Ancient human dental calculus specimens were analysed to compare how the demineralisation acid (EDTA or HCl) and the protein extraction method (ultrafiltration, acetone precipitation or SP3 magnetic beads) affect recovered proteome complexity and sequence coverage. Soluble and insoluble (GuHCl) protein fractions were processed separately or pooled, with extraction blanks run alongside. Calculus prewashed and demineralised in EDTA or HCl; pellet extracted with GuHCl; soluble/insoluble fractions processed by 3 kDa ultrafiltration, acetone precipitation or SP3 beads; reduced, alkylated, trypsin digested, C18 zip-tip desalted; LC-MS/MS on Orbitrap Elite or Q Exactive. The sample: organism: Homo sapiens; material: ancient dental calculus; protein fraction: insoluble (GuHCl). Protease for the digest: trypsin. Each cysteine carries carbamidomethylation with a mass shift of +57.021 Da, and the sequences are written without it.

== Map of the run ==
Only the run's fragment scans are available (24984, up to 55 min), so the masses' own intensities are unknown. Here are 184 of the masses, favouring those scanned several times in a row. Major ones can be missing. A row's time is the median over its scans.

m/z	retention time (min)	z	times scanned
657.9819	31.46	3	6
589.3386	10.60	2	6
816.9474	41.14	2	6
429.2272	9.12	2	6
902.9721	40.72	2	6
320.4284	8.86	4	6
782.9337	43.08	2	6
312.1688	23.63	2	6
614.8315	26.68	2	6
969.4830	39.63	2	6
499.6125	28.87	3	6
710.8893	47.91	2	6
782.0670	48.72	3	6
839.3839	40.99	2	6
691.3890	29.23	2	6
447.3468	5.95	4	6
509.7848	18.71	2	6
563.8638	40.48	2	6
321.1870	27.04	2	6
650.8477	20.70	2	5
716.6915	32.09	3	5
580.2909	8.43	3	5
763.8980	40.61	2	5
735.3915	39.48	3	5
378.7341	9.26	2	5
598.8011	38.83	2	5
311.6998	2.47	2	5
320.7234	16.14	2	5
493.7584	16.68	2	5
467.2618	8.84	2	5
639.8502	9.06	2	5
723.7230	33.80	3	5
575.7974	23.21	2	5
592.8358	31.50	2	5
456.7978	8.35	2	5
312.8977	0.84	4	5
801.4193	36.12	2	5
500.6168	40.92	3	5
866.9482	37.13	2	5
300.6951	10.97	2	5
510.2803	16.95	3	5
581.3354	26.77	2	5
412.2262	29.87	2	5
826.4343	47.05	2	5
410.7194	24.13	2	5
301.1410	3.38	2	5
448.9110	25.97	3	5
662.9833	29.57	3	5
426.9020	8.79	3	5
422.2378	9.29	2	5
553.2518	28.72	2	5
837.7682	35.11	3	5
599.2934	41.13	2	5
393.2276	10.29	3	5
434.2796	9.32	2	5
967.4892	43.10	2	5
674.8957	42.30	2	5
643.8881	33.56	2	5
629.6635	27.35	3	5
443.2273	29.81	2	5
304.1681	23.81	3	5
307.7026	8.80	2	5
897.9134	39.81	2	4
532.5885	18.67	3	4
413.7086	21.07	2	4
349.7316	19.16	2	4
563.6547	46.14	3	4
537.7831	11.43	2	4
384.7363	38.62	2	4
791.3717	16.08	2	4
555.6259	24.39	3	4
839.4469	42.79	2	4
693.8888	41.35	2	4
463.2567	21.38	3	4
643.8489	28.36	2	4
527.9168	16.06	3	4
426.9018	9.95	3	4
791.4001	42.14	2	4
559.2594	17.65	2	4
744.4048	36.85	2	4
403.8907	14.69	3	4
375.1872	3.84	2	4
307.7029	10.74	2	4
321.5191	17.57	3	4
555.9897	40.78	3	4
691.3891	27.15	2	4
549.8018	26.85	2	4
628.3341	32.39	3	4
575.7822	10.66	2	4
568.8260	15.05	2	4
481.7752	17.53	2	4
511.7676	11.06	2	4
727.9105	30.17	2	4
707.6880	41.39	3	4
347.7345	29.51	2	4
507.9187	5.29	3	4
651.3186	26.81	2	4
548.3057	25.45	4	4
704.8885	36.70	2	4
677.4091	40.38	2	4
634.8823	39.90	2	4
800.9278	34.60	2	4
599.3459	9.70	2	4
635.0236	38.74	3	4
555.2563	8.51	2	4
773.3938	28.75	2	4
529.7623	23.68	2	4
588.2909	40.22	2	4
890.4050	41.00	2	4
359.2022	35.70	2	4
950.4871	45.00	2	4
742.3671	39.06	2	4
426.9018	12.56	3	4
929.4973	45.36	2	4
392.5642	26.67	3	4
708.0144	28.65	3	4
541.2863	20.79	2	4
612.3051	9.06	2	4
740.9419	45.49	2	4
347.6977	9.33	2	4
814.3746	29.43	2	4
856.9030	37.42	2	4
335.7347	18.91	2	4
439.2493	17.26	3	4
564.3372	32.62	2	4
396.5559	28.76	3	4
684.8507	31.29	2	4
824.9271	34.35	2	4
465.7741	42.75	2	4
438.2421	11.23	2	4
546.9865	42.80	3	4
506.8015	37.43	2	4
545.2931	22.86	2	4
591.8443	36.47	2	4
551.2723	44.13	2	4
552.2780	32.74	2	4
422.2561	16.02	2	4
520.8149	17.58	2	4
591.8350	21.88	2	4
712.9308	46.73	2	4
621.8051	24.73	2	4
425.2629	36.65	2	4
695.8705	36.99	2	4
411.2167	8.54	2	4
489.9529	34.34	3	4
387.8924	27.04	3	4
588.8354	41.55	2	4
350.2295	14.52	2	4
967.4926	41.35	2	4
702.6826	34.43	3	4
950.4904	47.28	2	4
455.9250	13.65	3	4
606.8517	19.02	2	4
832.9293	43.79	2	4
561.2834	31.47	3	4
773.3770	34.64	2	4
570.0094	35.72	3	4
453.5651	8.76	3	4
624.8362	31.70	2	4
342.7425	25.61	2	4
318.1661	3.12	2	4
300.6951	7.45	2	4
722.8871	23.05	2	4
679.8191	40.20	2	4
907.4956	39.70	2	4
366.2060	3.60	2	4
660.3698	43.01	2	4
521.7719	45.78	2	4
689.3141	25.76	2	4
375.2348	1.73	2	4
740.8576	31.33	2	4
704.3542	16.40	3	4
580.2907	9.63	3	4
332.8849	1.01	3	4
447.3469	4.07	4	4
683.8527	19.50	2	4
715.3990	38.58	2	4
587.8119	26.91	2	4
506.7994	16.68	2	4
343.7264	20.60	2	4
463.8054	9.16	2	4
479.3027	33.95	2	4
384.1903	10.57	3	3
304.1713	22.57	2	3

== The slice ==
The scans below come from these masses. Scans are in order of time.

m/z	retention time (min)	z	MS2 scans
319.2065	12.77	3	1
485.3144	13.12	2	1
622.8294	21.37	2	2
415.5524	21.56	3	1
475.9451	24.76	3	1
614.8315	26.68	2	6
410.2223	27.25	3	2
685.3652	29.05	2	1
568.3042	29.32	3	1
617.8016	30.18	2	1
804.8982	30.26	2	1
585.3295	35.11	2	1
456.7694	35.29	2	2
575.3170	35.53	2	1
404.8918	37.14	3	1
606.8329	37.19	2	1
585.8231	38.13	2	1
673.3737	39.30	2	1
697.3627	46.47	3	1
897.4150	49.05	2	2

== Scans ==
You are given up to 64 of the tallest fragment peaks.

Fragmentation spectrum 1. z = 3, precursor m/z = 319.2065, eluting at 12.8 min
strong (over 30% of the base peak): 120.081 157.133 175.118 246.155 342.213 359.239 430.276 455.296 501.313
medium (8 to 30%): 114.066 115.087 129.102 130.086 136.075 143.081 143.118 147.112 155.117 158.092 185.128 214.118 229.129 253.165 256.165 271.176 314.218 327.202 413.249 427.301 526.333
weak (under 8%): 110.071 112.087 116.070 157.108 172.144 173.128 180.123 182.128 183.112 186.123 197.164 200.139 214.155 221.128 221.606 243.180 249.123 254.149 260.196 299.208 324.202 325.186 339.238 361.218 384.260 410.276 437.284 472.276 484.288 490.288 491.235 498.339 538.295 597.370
Interpreted peaks: 112.09 immonium R-NH3 | 115.09 int. AA-CO | 120.08 b2-H2O(2+) | 143.08 int. AA | 157.11 y1-H2O | 157.13 int. AL-CO | 158.09 y1-NH3 | 175.12 y1 | 180.12 y3(2+) | 185.13 int. AL | 214.12 int. AAA | 256.17 int. AAL | 271.18 y2-NH3 | 327.20 int. QVV | 342.21 y3-NH3 | 359.24 y3 | 413.25 y4-NH3 | 427.30 a4 | 430.28 y4 | 437.28 b4-H2O | 455.30 b4 | 484.29 y5-NH3 | 498.34 a5 | 501.31 y5 | 526.33 b5 | 597.37 b6
Interpretation: KQVVAAALR [95%]

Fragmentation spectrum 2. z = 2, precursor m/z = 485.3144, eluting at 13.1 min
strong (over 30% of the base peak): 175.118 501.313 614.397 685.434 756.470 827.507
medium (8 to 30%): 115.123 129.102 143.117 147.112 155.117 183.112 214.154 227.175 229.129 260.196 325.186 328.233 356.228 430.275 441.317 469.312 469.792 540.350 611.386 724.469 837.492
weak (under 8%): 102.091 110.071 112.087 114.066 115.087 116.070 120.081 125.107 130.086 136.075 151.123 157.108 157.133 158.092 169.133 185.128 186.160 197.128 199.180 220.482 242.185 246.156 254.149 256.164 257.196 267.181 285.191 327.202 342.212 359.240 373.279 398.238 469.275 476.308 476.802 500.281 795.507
Against scan 1, the neutral mass is about 14.02 Da heavier. Shared peaks include that scan's y1, y3, y4 and y5. Shifted by that mass: scan 1's b4 to 469.31, b5 to 540.35, b6 to 611.39.
Interpreted peaks: 112.09 immonium R-NH3 | 115.12 a1 | 157.11 y1-H2O | 158.09 y1-NH3 | 175.12 y1 | 254.15 b2-NH3 | 256.16 int. AAL | 327.20 int. QVV | 342.21 y3-NH3 | 359.24 y3 | 398.24 int. QVVA | 430.28 y4 | 441.32 a4 | 469.31 b4 | 476.31 p-H2O(2+) | 476.80 p-NH3(2+) | 501.31 y5 | 540.35 b5 | 611.39 b6 | 795.51 b8 | 827.51 y8
Interpretation: K[Methyl]QVVAAALR [75%]; or K[Methyl]QVVAALAR [15%]
The order of two neighbouring residues is in doubt.

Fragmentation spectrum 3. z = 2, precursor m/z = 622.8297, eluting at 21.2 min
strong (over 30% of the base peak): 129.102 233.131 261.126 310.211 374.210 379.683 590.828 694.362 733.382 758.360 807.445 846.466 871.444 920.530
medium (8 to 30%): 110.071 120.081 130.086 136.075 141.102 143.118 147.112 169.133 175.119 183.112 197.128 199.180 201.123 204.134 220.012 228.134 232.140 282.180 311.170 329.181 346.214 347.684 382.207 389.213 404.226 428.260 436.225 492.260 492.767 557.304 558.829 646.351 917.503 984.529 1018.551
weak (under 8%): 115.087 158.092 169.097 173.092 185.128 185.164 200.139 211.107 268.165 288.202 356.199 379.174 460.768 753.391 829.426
Interpreted peaks: 110.07 immonium H | 158.09 y1-NH3 | 175.12 y1 | 197.13 b2-CH4SO | 232.14 y2 | 233.13 a2 | 261.13 b2 | 310.21 b3-CH4SO | 346.21 a3 | 347.68 y6-CH4SO(2+) | 356.20 b3-H2O | 374.21 b3 | 379.17 y3 | 379.68 y6(2+) | 404.23 y7-CH4SO(2+) | 428.26 y4-CH4SO | 436.23 y7(2+) | 460.77 y8-CH4SO(2+) | 492.26 y4 | 492.77 y8(2+) | 557.30 y5-CH4SO | 590.83 p-CH4SO(2+) | 694.36 y6-CH4SO | 753.39 b6 | 758.36 y6 | 807.45 y7-CH4SO | 871.44 y7 | 920.53 y8-CH4SO | 984.53 y8
Interpretation: M[Oxidation]LIIHEIM[Oxidation]GR [99%]

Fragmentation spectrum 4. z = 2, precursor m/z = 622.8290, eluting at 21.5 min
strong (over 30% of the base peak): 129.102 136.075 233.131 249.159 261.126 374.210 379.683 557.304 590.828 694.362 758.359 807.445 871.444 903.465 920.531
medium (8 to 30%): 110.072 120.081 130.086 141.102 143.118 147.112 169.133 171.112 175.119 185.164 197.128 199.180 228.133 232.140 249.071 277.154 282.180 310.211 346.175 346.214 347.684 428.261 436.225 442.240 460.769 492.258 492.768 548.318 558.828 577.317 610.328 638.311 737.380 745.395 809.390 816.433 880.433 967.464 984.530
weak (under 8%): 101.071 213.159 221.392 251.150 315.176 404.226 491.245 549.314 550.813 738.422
Same precursor as scan 3 and at about the same time. Shared peaks include scan 3's y2, y4, y6, y6(2+), y7, y7(2+), y8 and y8(2+).
Interpreted peaks: 110.07 immonium H | 175.12 y1 | 197.13 b2-CH4SO | 232.14 y2 | 233.13 a2 | 261.13 b2 | 310.21 b3-CH4SO | 315.18 y3-CH4SO | 346.21 a3 | 347.68 y6-CH4SO(2+) | 374.21 b3 | 379.68 y6(2+) | 404.23 y7-CH4SO(2+) | 428.26 y4-CH4SO | 436.23 y7(2+) | 460.77 y8-CH4SO(2+) | 492.26 y4 | 492.77 y8(2+) | 549.31 y9(2+) | 557.30 y5-CH4SO | 590.83 p-CH4SO(2+) | 694.36 y6-CH4SO | 758.36 y6 | 807.45 y7-CH4SO | 871.44 y7 | 920.53 y8-CH4SO | 984.53 y8
Interpretation: M[Oxidation]LIIHEIM[Oxidation]GR [99%]

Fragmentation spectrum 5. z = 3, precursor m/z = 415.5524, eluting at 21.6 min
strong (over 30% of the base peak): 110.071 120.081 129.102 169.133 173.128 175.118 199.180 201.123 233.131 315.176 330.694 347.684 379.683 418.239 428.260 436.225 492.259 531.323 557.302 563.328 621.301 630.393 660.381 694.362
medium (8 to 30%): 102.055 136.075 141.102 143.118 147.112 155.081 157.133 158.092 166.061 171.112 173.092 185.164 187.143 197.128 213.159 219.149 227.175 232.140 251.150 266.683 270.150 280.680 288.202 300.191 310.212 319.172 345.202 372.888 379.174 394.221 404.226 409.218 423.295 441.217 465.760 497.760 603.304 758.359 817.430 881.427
The same neutral mass as scan 4, in a different charge state and at about the same time. Recurring here: scan 4's y1, y2, y4, y6, y6(2+) and y7(2+).
Interpreted peaks: 102.06 immonium E | 110.07 immonium H | 158.09 y1-NH3 | 175.12 y1 | 197.13 b2-CH4SO | 232.14 y2 | 233.13 a2 | 310.21 b3-CH4SO | 315.18 y3-CH4SO | 347.68 y6-CH4SO(2+) | 379.17 y3 | 379.68 y6(2+) | 394.22 p-CH4SO(3+) | 404.23 y7-CH4SO(2+) | 423.30 b4-CH4SO | 428.26 y4-CH4SO | 436.23 y7(2+) | 492.26 y4 | 557.30 y5-CH4SO | 621.30 y5 | 694.36 y6-CH4SO | 758.36 y6
Interpretation: M[Oxidation]LIIHEIM[Oxidation]GR [90%]

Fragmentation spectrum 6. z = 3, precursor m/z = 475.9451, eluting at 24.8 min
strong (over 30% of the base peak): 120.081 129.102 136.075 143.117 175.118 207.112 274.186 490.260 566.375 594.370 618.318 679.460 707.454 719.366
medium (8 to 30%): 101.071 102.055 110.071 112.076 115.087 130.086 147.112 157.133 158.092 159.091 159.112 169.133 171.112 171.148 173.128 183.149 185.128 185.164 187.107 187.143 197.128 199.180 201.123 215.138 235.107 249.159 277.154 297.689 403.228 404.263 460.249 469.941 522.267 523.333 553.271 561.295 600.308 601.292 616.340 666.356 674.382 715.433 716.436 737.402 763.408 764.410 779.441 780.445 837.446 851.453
Interpreted peaks: 101.07 immonium Q | 102.06 immonium E | 120.08 b2-NH3(2+) | 158.09 y1-NH3 | 175.12 y1 | 274.19 y2 | 297.69 b6(2+) | 403.23 y3 | 469.94 p-H2O(3+) | 490.26 y4 | 523.33 b5 | 566.38 a6 | 594.37 b6 | 600.31 y5-H2O | 601.29 y5-NH3 | 618.32 y5 | 679.46 a7 | 707.45 b7 | 719.37 y6
Interpretation: VRLPGALTQSEVR [99%]

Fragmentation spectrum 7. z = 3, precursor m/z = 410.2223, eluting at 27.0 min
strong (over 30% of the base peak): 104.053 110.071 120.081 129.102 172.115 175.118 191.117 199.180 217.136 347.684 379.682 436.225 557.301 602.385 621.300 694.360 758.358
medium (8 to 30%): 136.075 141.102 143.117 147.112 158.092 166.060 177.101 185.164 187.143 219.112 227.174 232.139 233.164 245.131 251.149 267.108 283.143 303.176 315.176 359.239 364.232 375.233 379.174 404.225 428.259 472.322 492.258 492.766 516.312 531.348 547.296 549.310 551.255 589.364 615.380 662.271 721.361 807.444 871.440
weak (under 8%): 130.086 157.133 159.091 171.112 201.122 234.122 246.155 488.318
Relative to scan 5, this peptide measures about 15.99 Da lighter. Shared peaks include scan 5's y1, y2, y3, y4, y5, y6, y6(2+) and y7(2+).
Interpreted peaks: 104.05 immonium M | 110.07 immonium H | 158.09 y1-NH3 | 175.12 y1 | 217.14 a2 | 232.14 y2 | 245.13 b2 | 315.18 y3-CH4SO | 347.68 y6-CH4SO(2+) | 364.23 int. IIH | 379.17 y3 | 379.68 y6(2+) | 404.23 y7-CH4SO(2+) | 428.26 y4-CH4SO | 436.23 y7(2+) | 492.26 y4 | 492.77 y8(2+) | 549.31 y9(2+) | 557.30 y5-CH4SO | 621.30 y5 | 694.36 y6-CH4SO | 758.36 y6 | 807.44 y7-CH4SO | 871.44 y7
Interpretation: MLIIHEIM[Oxidation]GR [99%]

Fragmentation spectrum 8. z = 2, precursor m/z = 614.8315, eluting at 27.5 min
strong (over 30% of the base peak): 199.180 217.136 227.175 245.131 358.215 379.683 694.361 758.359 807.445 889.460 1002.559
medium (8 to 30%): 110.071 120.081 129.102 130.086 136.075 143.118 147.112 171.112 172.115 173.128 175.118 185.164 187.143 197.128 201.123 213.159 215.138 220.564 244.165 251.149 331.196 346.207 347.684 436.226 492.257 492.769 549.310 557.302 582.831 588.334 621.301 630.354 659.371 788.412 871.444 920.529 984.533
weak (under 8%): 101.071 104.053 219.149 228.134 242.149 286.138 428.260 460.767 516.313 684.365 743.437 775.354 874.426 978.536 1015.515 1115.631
Same neutral mass as scan 7, in a different charge state and at about the same time. The peaks in common include scan 7's y4, y5, y6, y6(2+), y7, y7(2+), y8(2+) and y9(2+).
Interpreted peaks: 104.05 immonium M | 110.07 immonium H | 175.12 y1 | 217.14 a2 | 245.13 b2 | 347.68 y6-CH4SO(2+) | 358.22 b3 | 379.68 y6(2+) | 428.26 y4-CH4SO | 436.23 y7(2+) | 460.77 y8-CH4SO(2+) | 492.26 y4 | 492.77 y8(2+) | 549.31 y9(2+) | 557.30 y5-CH4SO | 582.83 p-CH4SO(2+) | 621.30 y5 | 694.36 y6-CH4SO | 758.36 y6 | 807.45 y7-CH4SO | 871.44 y7 | 920.53 y8-CH4SO | 984.53 y8
Interpretation: MLIIHEIM[Oxidation]GR [99%]

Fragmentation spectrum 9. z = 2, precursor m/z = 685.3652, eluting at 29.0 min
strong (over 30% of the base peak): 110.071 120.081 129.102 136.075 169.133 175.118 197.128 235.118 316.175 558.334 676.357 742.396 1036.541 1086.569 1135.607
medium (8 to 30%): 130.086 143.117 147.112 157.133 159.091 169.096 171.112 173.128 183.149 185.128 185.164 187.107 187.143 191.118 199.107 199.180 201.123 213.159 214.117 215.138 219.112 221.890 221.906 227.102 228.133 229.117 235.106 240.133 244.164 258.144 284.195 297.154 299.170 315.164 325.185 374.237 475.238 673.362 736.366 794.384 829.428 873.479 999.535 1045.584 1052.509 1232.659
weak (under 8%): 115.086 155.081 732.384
Interpreted peaks: 110.07 immonium H | 136.08 immonium Y | 169.13 int. PV-CO | 173.13 int. SI-CO | 175.12 y1 | 197.13 int. PV | 201.12 int. SI | 214.12 int. VN | 228.13 int. NL | 229.12 int. ID | 235.12 b2 | 316.18 b3-H2O | 558.33 y5 | 673.36 y6 | 676.36 p-H2O(2+) | 794.38 b7-H2O | 873.48 y8 | 1036.54 y9 | 1135.61 y10 | 1232.66 y11
Interpretation: HPVYSIDGVNLR [98%]

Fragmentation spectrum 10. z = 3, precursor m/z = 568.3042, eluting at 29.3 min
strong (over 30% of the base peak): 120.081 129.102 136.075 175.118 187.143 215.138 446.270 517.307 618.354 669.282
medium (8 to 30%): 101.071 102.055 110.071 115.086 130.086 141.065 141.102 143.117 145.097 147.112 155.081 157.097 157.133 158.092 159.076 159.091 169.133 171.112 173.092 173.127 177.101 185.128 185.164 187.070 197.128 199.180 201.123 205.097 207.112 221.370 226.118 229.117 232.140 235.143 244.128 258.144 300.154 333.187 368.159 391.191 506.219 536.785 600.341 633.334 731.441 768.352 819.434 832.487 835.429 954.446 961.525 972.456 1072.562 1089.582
Interpreted peaks: 101.07 immonium Q | 102.06 immonium E | 158.09 y1-NH3 | 159.08 a2 | 175.12 y1 | 187.07 b2 | 232.14 y2 | 300.15 b3 | 333.19 y3 | 446.27 y4 | 517.31 y5 | 536.79 y10-NH3(2+) | 600.34 y6-H2O | 618.35 y6 | 731.44 y7 | 832.49 y8 | 954.45 b9-H2O | 961.53 y9 | 972.46 b9 | 1072.56 y10-NH3 | 1089.58 y10
Interpretation: ADLADKQETLTALTGR [99%]

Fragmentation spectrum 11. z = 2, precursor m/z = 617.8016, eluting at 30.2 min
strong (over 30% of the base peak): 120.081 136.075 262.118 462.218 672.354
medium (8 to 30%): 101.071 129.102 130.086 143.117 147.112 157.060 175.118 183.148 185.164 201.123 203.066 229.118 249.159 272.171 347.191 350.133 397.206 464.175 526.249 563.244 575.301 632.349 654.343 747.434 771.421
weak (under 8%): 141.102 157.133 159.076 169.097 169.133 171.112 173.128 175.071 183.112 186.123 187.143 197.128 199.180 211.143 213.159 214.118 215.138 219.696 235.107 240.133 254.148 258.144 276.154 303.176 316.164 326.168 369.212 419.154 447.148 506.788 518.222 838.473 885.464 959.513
Interpreted peaks: none made
Interpretation: no peptide assigned

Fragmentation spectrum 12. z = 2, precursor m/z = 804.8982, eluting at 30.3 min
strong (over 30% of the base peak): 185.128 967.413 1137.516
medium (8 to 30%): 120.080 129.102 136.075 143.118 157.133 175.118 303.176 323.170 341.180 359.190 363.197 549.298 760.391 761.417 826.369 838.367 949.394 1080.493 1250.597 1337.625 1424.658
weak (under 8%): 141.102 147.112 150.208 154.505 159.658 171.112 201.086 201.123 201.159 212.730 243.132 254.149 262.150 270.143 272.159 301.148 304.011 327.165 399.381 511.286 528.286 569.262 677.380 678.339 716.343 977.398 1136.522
Interpreted peaks: none made
Interpretation: not identified

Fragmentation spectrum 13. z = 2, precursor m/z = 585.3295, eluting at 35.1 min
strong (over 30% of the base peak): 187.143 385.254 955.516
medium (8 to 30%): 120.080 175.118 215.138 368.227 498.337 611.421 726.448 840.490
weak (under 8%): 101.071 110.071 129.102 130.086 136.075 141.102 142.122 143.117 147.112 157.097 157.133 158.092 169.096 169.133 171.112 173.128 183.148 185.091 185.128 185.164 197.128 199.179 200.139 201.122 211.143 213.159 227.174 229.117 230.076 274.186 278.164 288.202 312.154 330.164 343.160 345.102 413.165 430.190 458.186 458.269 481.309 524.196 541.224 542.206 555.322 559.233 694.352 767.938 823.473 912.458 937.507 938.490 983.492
Interpreted peaks: 158.09 y1-NH3 | 175.12 y1 | 183.15 int. IP-CO | 187.14 a2 | 197.13 b2-H2O | 199.18 int. II-CO | 201.12 int. ID-CO | 211.14 int. IP | 215.14 b2 | 227.17 int. II | 229.12 int. ID | 230.08 int. DN | 288.20 y2 | 312.15 b3-H2O | 330.16 b3 | 343.16 int. IDN | 345.10 int. DND | 368.23 y3-NH3 | 385.25 y3 | 458.19 int. IDND | 481.31 y4-NH3 | 498.34 y4 | 541.22 b5-H2O | 542.21 b5-NH3 | 559.23 b5 | 611.42 y5 | 726.45 y6 | 840.49 y7 | 937.51 y8-H2O | 938.49 y8-NH3 | 955.52 y8
Interpretation: TIDNDIIPIR [99%]

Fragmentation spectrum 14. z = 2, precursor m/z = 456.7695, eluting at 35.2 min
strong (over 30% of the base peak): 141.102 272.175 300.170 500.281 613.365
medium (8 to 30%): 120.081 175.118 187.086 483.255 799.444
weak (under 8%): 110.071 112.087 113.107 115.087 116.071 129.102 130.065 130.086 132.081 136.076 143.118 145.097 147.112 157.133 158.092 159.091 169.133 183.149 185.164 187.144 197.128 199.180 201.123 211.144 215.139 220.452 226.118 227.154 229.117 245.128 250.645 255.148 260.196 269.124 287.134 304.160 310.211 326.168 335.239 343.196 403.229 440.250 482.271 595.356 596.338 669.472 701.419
Interpreted peaks: 112.09 immonium R-NH3 | 158.09 y1-NH3 | 159.09 immonium W | 169.13 int. PV-CO | 175.12 y1 | 183.15 int. IP-CO | 197.13 int. PV | 201.12 int. VE-CO | 211.14 int. IP | 229.12 int. VE | 250.65 y4(2+) | 272.18 a2 | 287.13 y2-NH3 | 300.17 b2 | 304.16 y2 | 310.21 int. IPV | 326.17 int. PVE | 403.23 y3 | 482.27 y4-H2O | 483.26 y4-NH3 | 500.28 y4 | 595.36 y5-H2O | 596.34 y5-NH3 | 613.37 y5 | 799.44 y6
Interpretation: LWIPVER [99%]

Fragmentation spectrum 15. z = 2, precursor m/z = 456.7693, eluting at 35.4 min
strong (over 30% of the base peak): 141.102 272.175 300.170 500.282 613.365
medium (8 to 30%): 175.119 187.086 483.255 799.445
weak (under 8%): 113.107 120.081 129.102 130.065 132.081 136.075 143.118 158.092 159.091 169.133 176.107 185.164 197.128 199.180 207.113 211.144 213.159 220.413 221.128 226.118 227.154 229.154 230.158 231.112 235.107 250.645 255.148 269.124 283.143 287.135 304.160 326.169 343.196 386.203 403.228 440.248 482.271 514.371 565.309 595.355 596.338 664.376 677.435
The same precursor as scan 14 and at about the same time. Recurring here: that scan's b2, y1, y2, y3, y4, y4(2+), y5 and y6.
Interpreted peaks: 158.09 y1-NH3 | 159.09 immonium W | 169.13 int. PV-CO | 175.12 y1 | 197.13 int. PV | 211.14 int. IP | 250.65 y4(2+) | 272.18 a2 | 287.14 y2-NH3 | 300.17 b2 | 304.16 y2 | 326.17 int. PVE | 386.20 y3-NH3 | 403.23 y3 | 482.27 y4-H2O | 483.26 y4-NH3 | 500.28 y4 | 595.36 y5-H2O | 596.34 y5-NH3 | 613.37 y5 | 799.45 y6
Interpretation: LWIPVER [99%]

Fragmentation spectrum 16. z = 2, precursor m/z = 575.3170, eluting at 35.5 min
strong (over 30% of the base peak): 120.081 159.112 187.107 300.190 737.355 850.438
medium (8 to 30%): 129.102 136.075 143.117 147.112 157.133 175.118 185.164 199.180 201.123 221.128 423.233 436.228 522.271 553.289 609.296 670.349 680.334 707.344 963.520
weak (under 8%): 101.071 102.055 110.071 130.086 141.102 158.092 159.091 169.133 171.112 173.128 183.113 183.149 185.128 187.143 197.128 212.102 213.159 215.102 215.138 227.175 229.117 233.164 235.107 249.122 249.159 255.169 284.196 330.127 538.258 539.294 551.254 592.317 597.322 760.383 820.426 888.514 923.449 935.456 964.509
Interpreted peaks: 120.08 immonium F | 143.12 int. LG-CO | 158.09 y1-NH3 | 159.11 a2 | 171.11 int. LG | 175.12 y1 | 185.16 int. VL-CO | 187.11 b2 | 199.18 int. LL-CO | 213.16 int. VL | 221.13 int. TF-CO | 227.18 int. LL | 249.12 int. TF | 284.20 int. LLG | 300.19 b3 | 423.23 y3 | 538.26 y4 | 609.30 y5 | 680.33 y6 | 737.36 y7 | 850.44 y8 | 963.52 y9
Interpretation: SVLLGAADTFR [99%]

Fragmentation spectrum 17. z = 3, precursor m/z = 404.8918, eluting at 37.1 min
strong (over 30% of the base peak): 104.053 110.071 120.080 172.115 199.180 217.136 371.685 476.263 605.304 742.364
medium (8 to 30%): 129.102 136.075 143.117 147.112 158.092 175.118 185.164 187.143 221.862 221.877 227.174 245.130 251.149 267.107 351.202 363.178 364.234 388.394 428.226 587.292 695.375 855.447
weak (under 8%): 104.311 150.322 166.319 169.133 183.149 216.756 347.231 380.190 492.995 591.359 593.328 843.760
Compared with scan 7, the neutral mass is about 15.99 Da lighter. Recurring here: that scan's b2 and y1. Moved by the same mass, divided by the ion's charge: that scan's y3 to 363.18, y4 to 476.26, y5 to 605.30, y6 to 742.36, y6(2+) to 371.69.
Interpreted peaks: 104.05 immonium M | 110.07 immonium H | 158.09 y1-NH3 | 175.12 y1 | 199.18 int. LI-CO | 217.14 a2 | 227.17 int. LI | 245.13 b2 | 251.15 int. IH | 267.11 int. HE | 363.18 y3 | 364.23 int. IIH | 371.69 y6(2+) | 380.19 int. IHE | 428.23 y7(2+) | 476.26 y4 | 587.29 y5-H2O | 605.30 y5 | 742.36 y6 | 855.45 y7
Interpretation: MLIIHEIMGR [99%]

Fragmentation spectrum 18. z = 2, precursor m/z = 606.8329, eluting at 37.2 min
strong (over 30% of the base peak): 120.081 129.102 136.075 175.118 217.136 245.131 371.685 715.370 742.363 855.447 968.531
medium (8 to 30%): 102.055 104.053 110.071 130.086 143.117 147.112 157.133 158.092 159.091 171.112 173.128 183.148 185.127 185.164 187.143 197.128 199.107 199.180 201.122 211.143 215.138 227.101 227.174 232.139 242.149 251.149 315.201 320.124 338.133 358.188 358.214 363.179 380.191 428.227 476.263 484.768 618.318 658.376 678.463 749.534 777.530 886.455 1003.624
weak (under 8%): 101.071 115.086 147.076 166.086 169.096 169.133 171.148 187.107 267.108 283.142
The same neutral mass as scan 17, in a different charge state and at about the same time. Recurring here: that scan's b2, y1, y3, y4, y6, y6(2+), y7 and y7(2+).
Interpreted peaks: 102.06 immonium E | 104.05 immonium M | 110.07 immonium H | 158.09 y1-NH3 | 175.12 y1 | 199.18 int. LI-CO | 217.14 a2 | 227.17 int. LI | 232.14 y2 | 245.13 b2 | 251.15 int. IH | 267.11 int. HE | 358.21 b3 | 363.18 y3 | 371.69 y6(2+) | 380.19 int. IHE | 428.23 y7(2+) | 476.26 y4 | 484.77 y8(2+) | 742.36 y6 | 855.45 y7 | 968.53 y8
Interpretation: MLIIHEIMGR [99%]

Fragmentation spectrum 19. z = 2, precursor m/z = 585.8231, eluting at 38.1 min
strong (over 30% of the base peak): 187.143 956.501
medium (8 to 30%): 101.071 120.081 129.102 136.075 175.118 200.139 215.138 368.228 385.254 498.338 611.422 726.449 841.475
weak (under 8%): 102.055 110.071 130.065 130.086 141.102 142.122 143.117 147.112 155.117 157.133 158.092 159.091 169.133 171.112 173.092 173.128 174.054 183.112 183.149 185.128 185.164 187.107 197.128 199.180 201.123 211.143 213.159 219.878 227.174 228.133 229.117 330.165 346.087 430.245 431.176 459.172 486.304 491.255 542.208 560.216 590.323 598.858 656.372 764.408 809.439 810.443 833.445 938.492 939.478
Against scan 13, the neutral mass is about 0.99 Da heavier. Shared peaks include that scan's b2, b3, y1, y3, y4, y5 and y6. Shifted by that mass: that scan's b5 to 560.22, y7 to 841.48, y8 to 956.50.
Interpreted peaks: 158.09 y1-NH3 | 175.12 y1 | 183.15 int. IP-CO | 187.14 a2 | 197.13 b2-H2O | 199.18 int. II-CO | 201.12 int. ID-CO | 211.14 int. IP | 215.14 b2 | 227.17 int. II | 229.12 int. ID | 330.17 b3 | 346.09 int. DN[Deamidated]D | 368.23 y3-NH3 | 385.25 y3 | 459.17 int. IDN[Deamidated]D | 498.34 y4 | 542.21 b5-H2O | 560.22 b5 | 611.42 y5 | 726.45 y6 | 841.48 y7 | 938.49 y8-H2O | 939.48 y8-NH3 | 956.50 y8
Interpretation: TIDN[Deamidated]DIIPIR [99%]

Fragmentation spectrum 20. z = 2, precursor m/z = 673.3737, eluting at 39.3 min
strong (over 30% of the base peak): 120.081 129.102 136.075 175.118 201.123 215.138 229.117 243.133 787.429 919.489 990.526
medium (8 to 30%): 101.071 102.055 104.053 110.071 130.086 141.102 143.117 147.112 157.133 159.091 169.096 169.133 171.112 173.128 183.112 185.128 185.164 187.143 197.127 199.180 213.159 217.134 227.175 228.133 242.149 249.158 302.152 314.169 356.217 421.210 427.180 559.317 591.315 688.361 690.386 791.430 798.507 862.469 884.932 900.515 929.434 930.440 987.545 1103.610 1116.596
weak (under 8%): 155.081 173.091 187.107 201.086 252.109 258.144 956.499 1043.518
Interpreted peaks: 102.06 immonium E | 104.05 immonium M | 129.10 y1-H2O | 130.09 y1-NH3 | 147.11 y1 | 215.14 a2 | 242.15 int. LAG | 243.13 b2 | 258.14 int. TVG | 302.15 int. GIM | 314.17 int. ELA | 356.22 b3 | 421.21 y3 | 591.32 y5 | 690.39 y6 | 791.43 y7 | 862.47 y8 | 919.49 y9 | 990.53 y10 | 1103.61 y11
Interpretation: LELAGATVGIME[Methyl]K [60%]

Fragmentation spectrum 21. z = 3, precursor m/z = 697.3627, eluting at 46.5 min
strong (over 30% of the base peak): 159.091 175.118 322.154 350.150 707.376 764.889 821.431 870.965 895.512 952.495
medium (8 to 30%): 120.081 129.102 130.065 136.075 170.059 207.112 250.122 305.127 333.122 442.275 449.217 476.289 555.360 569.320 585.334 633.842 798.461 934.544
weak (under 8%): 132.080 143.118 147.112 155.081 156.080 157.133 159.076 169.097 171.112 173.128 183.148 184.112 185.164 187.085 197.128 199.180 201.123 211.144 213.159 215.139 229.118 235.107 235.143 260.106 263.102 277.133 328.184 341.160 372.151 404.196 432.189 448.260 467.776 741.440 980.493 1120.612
Interpreted peaks: 120.08 immonium F | 136.08 immonium Y | 159.09 immonium W | 175.12 y1 | 183.15 int. PL-CO | 185.16 int. VL-CO | 201.12 int. LD-CO | 211.14 int. PL | 213.16 int. VL | 229.12 int. LD | 235.11 int. DF-CO | 263.10 int. DF | 322.15 a2 | 328.18 int. VLD | 350.15 b2 | 449.22 b3 | 467.78 y8-NH3(2+) | 476.29 y8(2+) | 569.32 y10(2+) | 585.33 y5 | 633.84 y11(2+) | 707.38 y12(2+) | 741.44 y6 | 764.89 y13(2+) | 821.43 y14(2+) | 870.97 y15(2+) | 934.54 y8-NH3 | 952.50 y16(2+) | 1120.61 y10-NH3
Interpretation: WYVLDFEGEPLRPLAER [99%]

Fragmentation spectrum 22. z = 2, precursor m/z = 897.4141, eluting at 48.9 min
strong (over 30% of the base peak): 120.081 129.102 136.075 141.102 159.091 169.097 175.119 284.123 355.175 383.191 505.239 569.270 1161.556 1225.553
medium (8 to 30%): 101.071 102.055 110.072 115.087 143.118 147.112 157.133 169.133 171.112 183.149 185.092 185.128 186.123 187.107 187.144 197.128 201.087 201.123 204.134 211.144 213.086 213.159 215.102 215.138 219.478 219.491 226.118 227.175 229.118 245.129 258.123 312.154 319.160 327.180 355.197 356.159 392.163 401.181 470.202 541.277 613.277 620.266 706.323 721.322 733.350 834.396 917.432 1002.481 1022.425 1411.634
Interpreted peaks: 120.08 immonium F | 129.10 y1-H2O | 147.11 y1 | 159.09 immonium W | 186.12 y2-H2O | 187.11 a2 | 204.13 y2 | 215.10 b2 | 284.12 int. DPA | 312.15 b3 | 319.16 y3 | 355.18 int. PAW | 355.20 a4 | 383.19 b4 | 392.16 int. PFM[Oxidation] | 470.20 int. DPAW | 505.24 y4 | 541.28 a5 | 569.27 b5 | 613.28 y10(2+) | 620.27 y5 | 706.32 y11(2+) | 721.32 int. PFM[Oxidation]TLD | 733.35 y6 | 834.40 y7 | 917.43 y8-CH4SO | 1161.56 y10-CH4SO | 1225.55 y10 | 1411.63 y11
Interpretation: VDPAWPFM[Oxidation]TLDWDGK [98%]

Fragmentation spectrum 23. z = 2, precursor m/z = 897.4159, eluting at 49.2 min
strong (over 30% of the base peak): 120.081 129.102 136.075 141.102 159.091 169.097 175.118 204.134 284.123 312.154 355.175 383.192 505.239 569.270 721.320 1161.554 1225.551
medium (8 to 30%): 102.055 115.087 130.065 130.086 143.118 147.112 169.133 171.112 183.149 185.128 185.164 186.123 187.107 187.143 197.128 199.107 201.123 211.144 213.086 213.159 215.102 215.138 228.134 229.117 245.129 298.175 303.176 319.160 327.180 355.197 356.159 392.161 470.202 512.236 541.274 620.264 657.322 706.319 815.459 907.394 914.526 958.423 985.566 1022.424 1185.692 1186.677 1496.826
Same precursor as scan 22 and at about the same time. Shared peaks include that scan's b5, y1, y2, y3, y4, y5, y10 and y11(2+).
Interpreted peaks: 120.08 immonium F | 129.10 y1-H2O | 130.09 y1-NH3 | 147.11 y1 | 159.09 immonium W | 186.12 y2-H2O | 187.11 a2 | 204.13 y2 | 215.10 b2 | 284.12 int. DPA | 312.15 b3 | 319.16 y3 | 355.18 int. PAW | 355.20 a4 | 383.19 b4 | 392.16 int. PFM[Oxidation] | 470.20 int. DPAW | 505.24 y4 | 541.27 a5 | 569.27 b5 | 620.26 y5 | 706.32 y11(2+) | 721.32 int. PFM[Oxidation]TLD | 1161.55 y10-CH4SO | 1225.55 y10
Interpretation: VDPAWPFM[Oxidation]TLDWDGK [98%]

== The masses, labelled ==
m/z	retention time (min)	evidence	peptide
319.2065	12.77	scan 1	KQVVAAALR
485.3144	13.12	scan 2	K[Methyl]QVVAAALR (uncertain)
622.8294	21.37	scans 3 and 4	M[Oxidation]LIIHEIM[Oxidation]GR
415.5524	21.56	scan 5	M[Oxidation]LIIHEIM[Oxidation]GR
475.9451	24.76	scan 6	VRLPGALTQSEVR
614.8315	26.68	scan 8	MLIIHEIM[Oxidation]GR
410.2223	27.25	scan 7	MLIIHEIM[Oxidation]GR
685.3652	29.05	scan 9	HPVYSIDGVNLR
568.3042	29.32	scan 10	ADLADKQETLTALTGR
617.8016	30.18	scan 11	unknown
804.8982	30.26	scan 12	unknown
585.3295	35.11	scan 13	TIDNDIIPIR
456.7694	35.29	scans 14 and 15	LWIPVER
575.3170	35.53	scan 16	SVLLGAADTFR
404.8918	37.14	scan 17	MLIIHEIMGR
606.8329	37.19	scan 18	MLIIHEIMGR
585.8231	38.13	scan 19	TIDN[Deamidated]DIIPIR
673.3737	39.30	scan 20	LELAGATVGIME[Methyl]K (uncertain)
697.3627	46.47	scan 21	WYVLDFEGEPLRPLAER
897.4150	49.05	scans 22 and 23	VDPAWPFM[Oxidation]TLDWDGK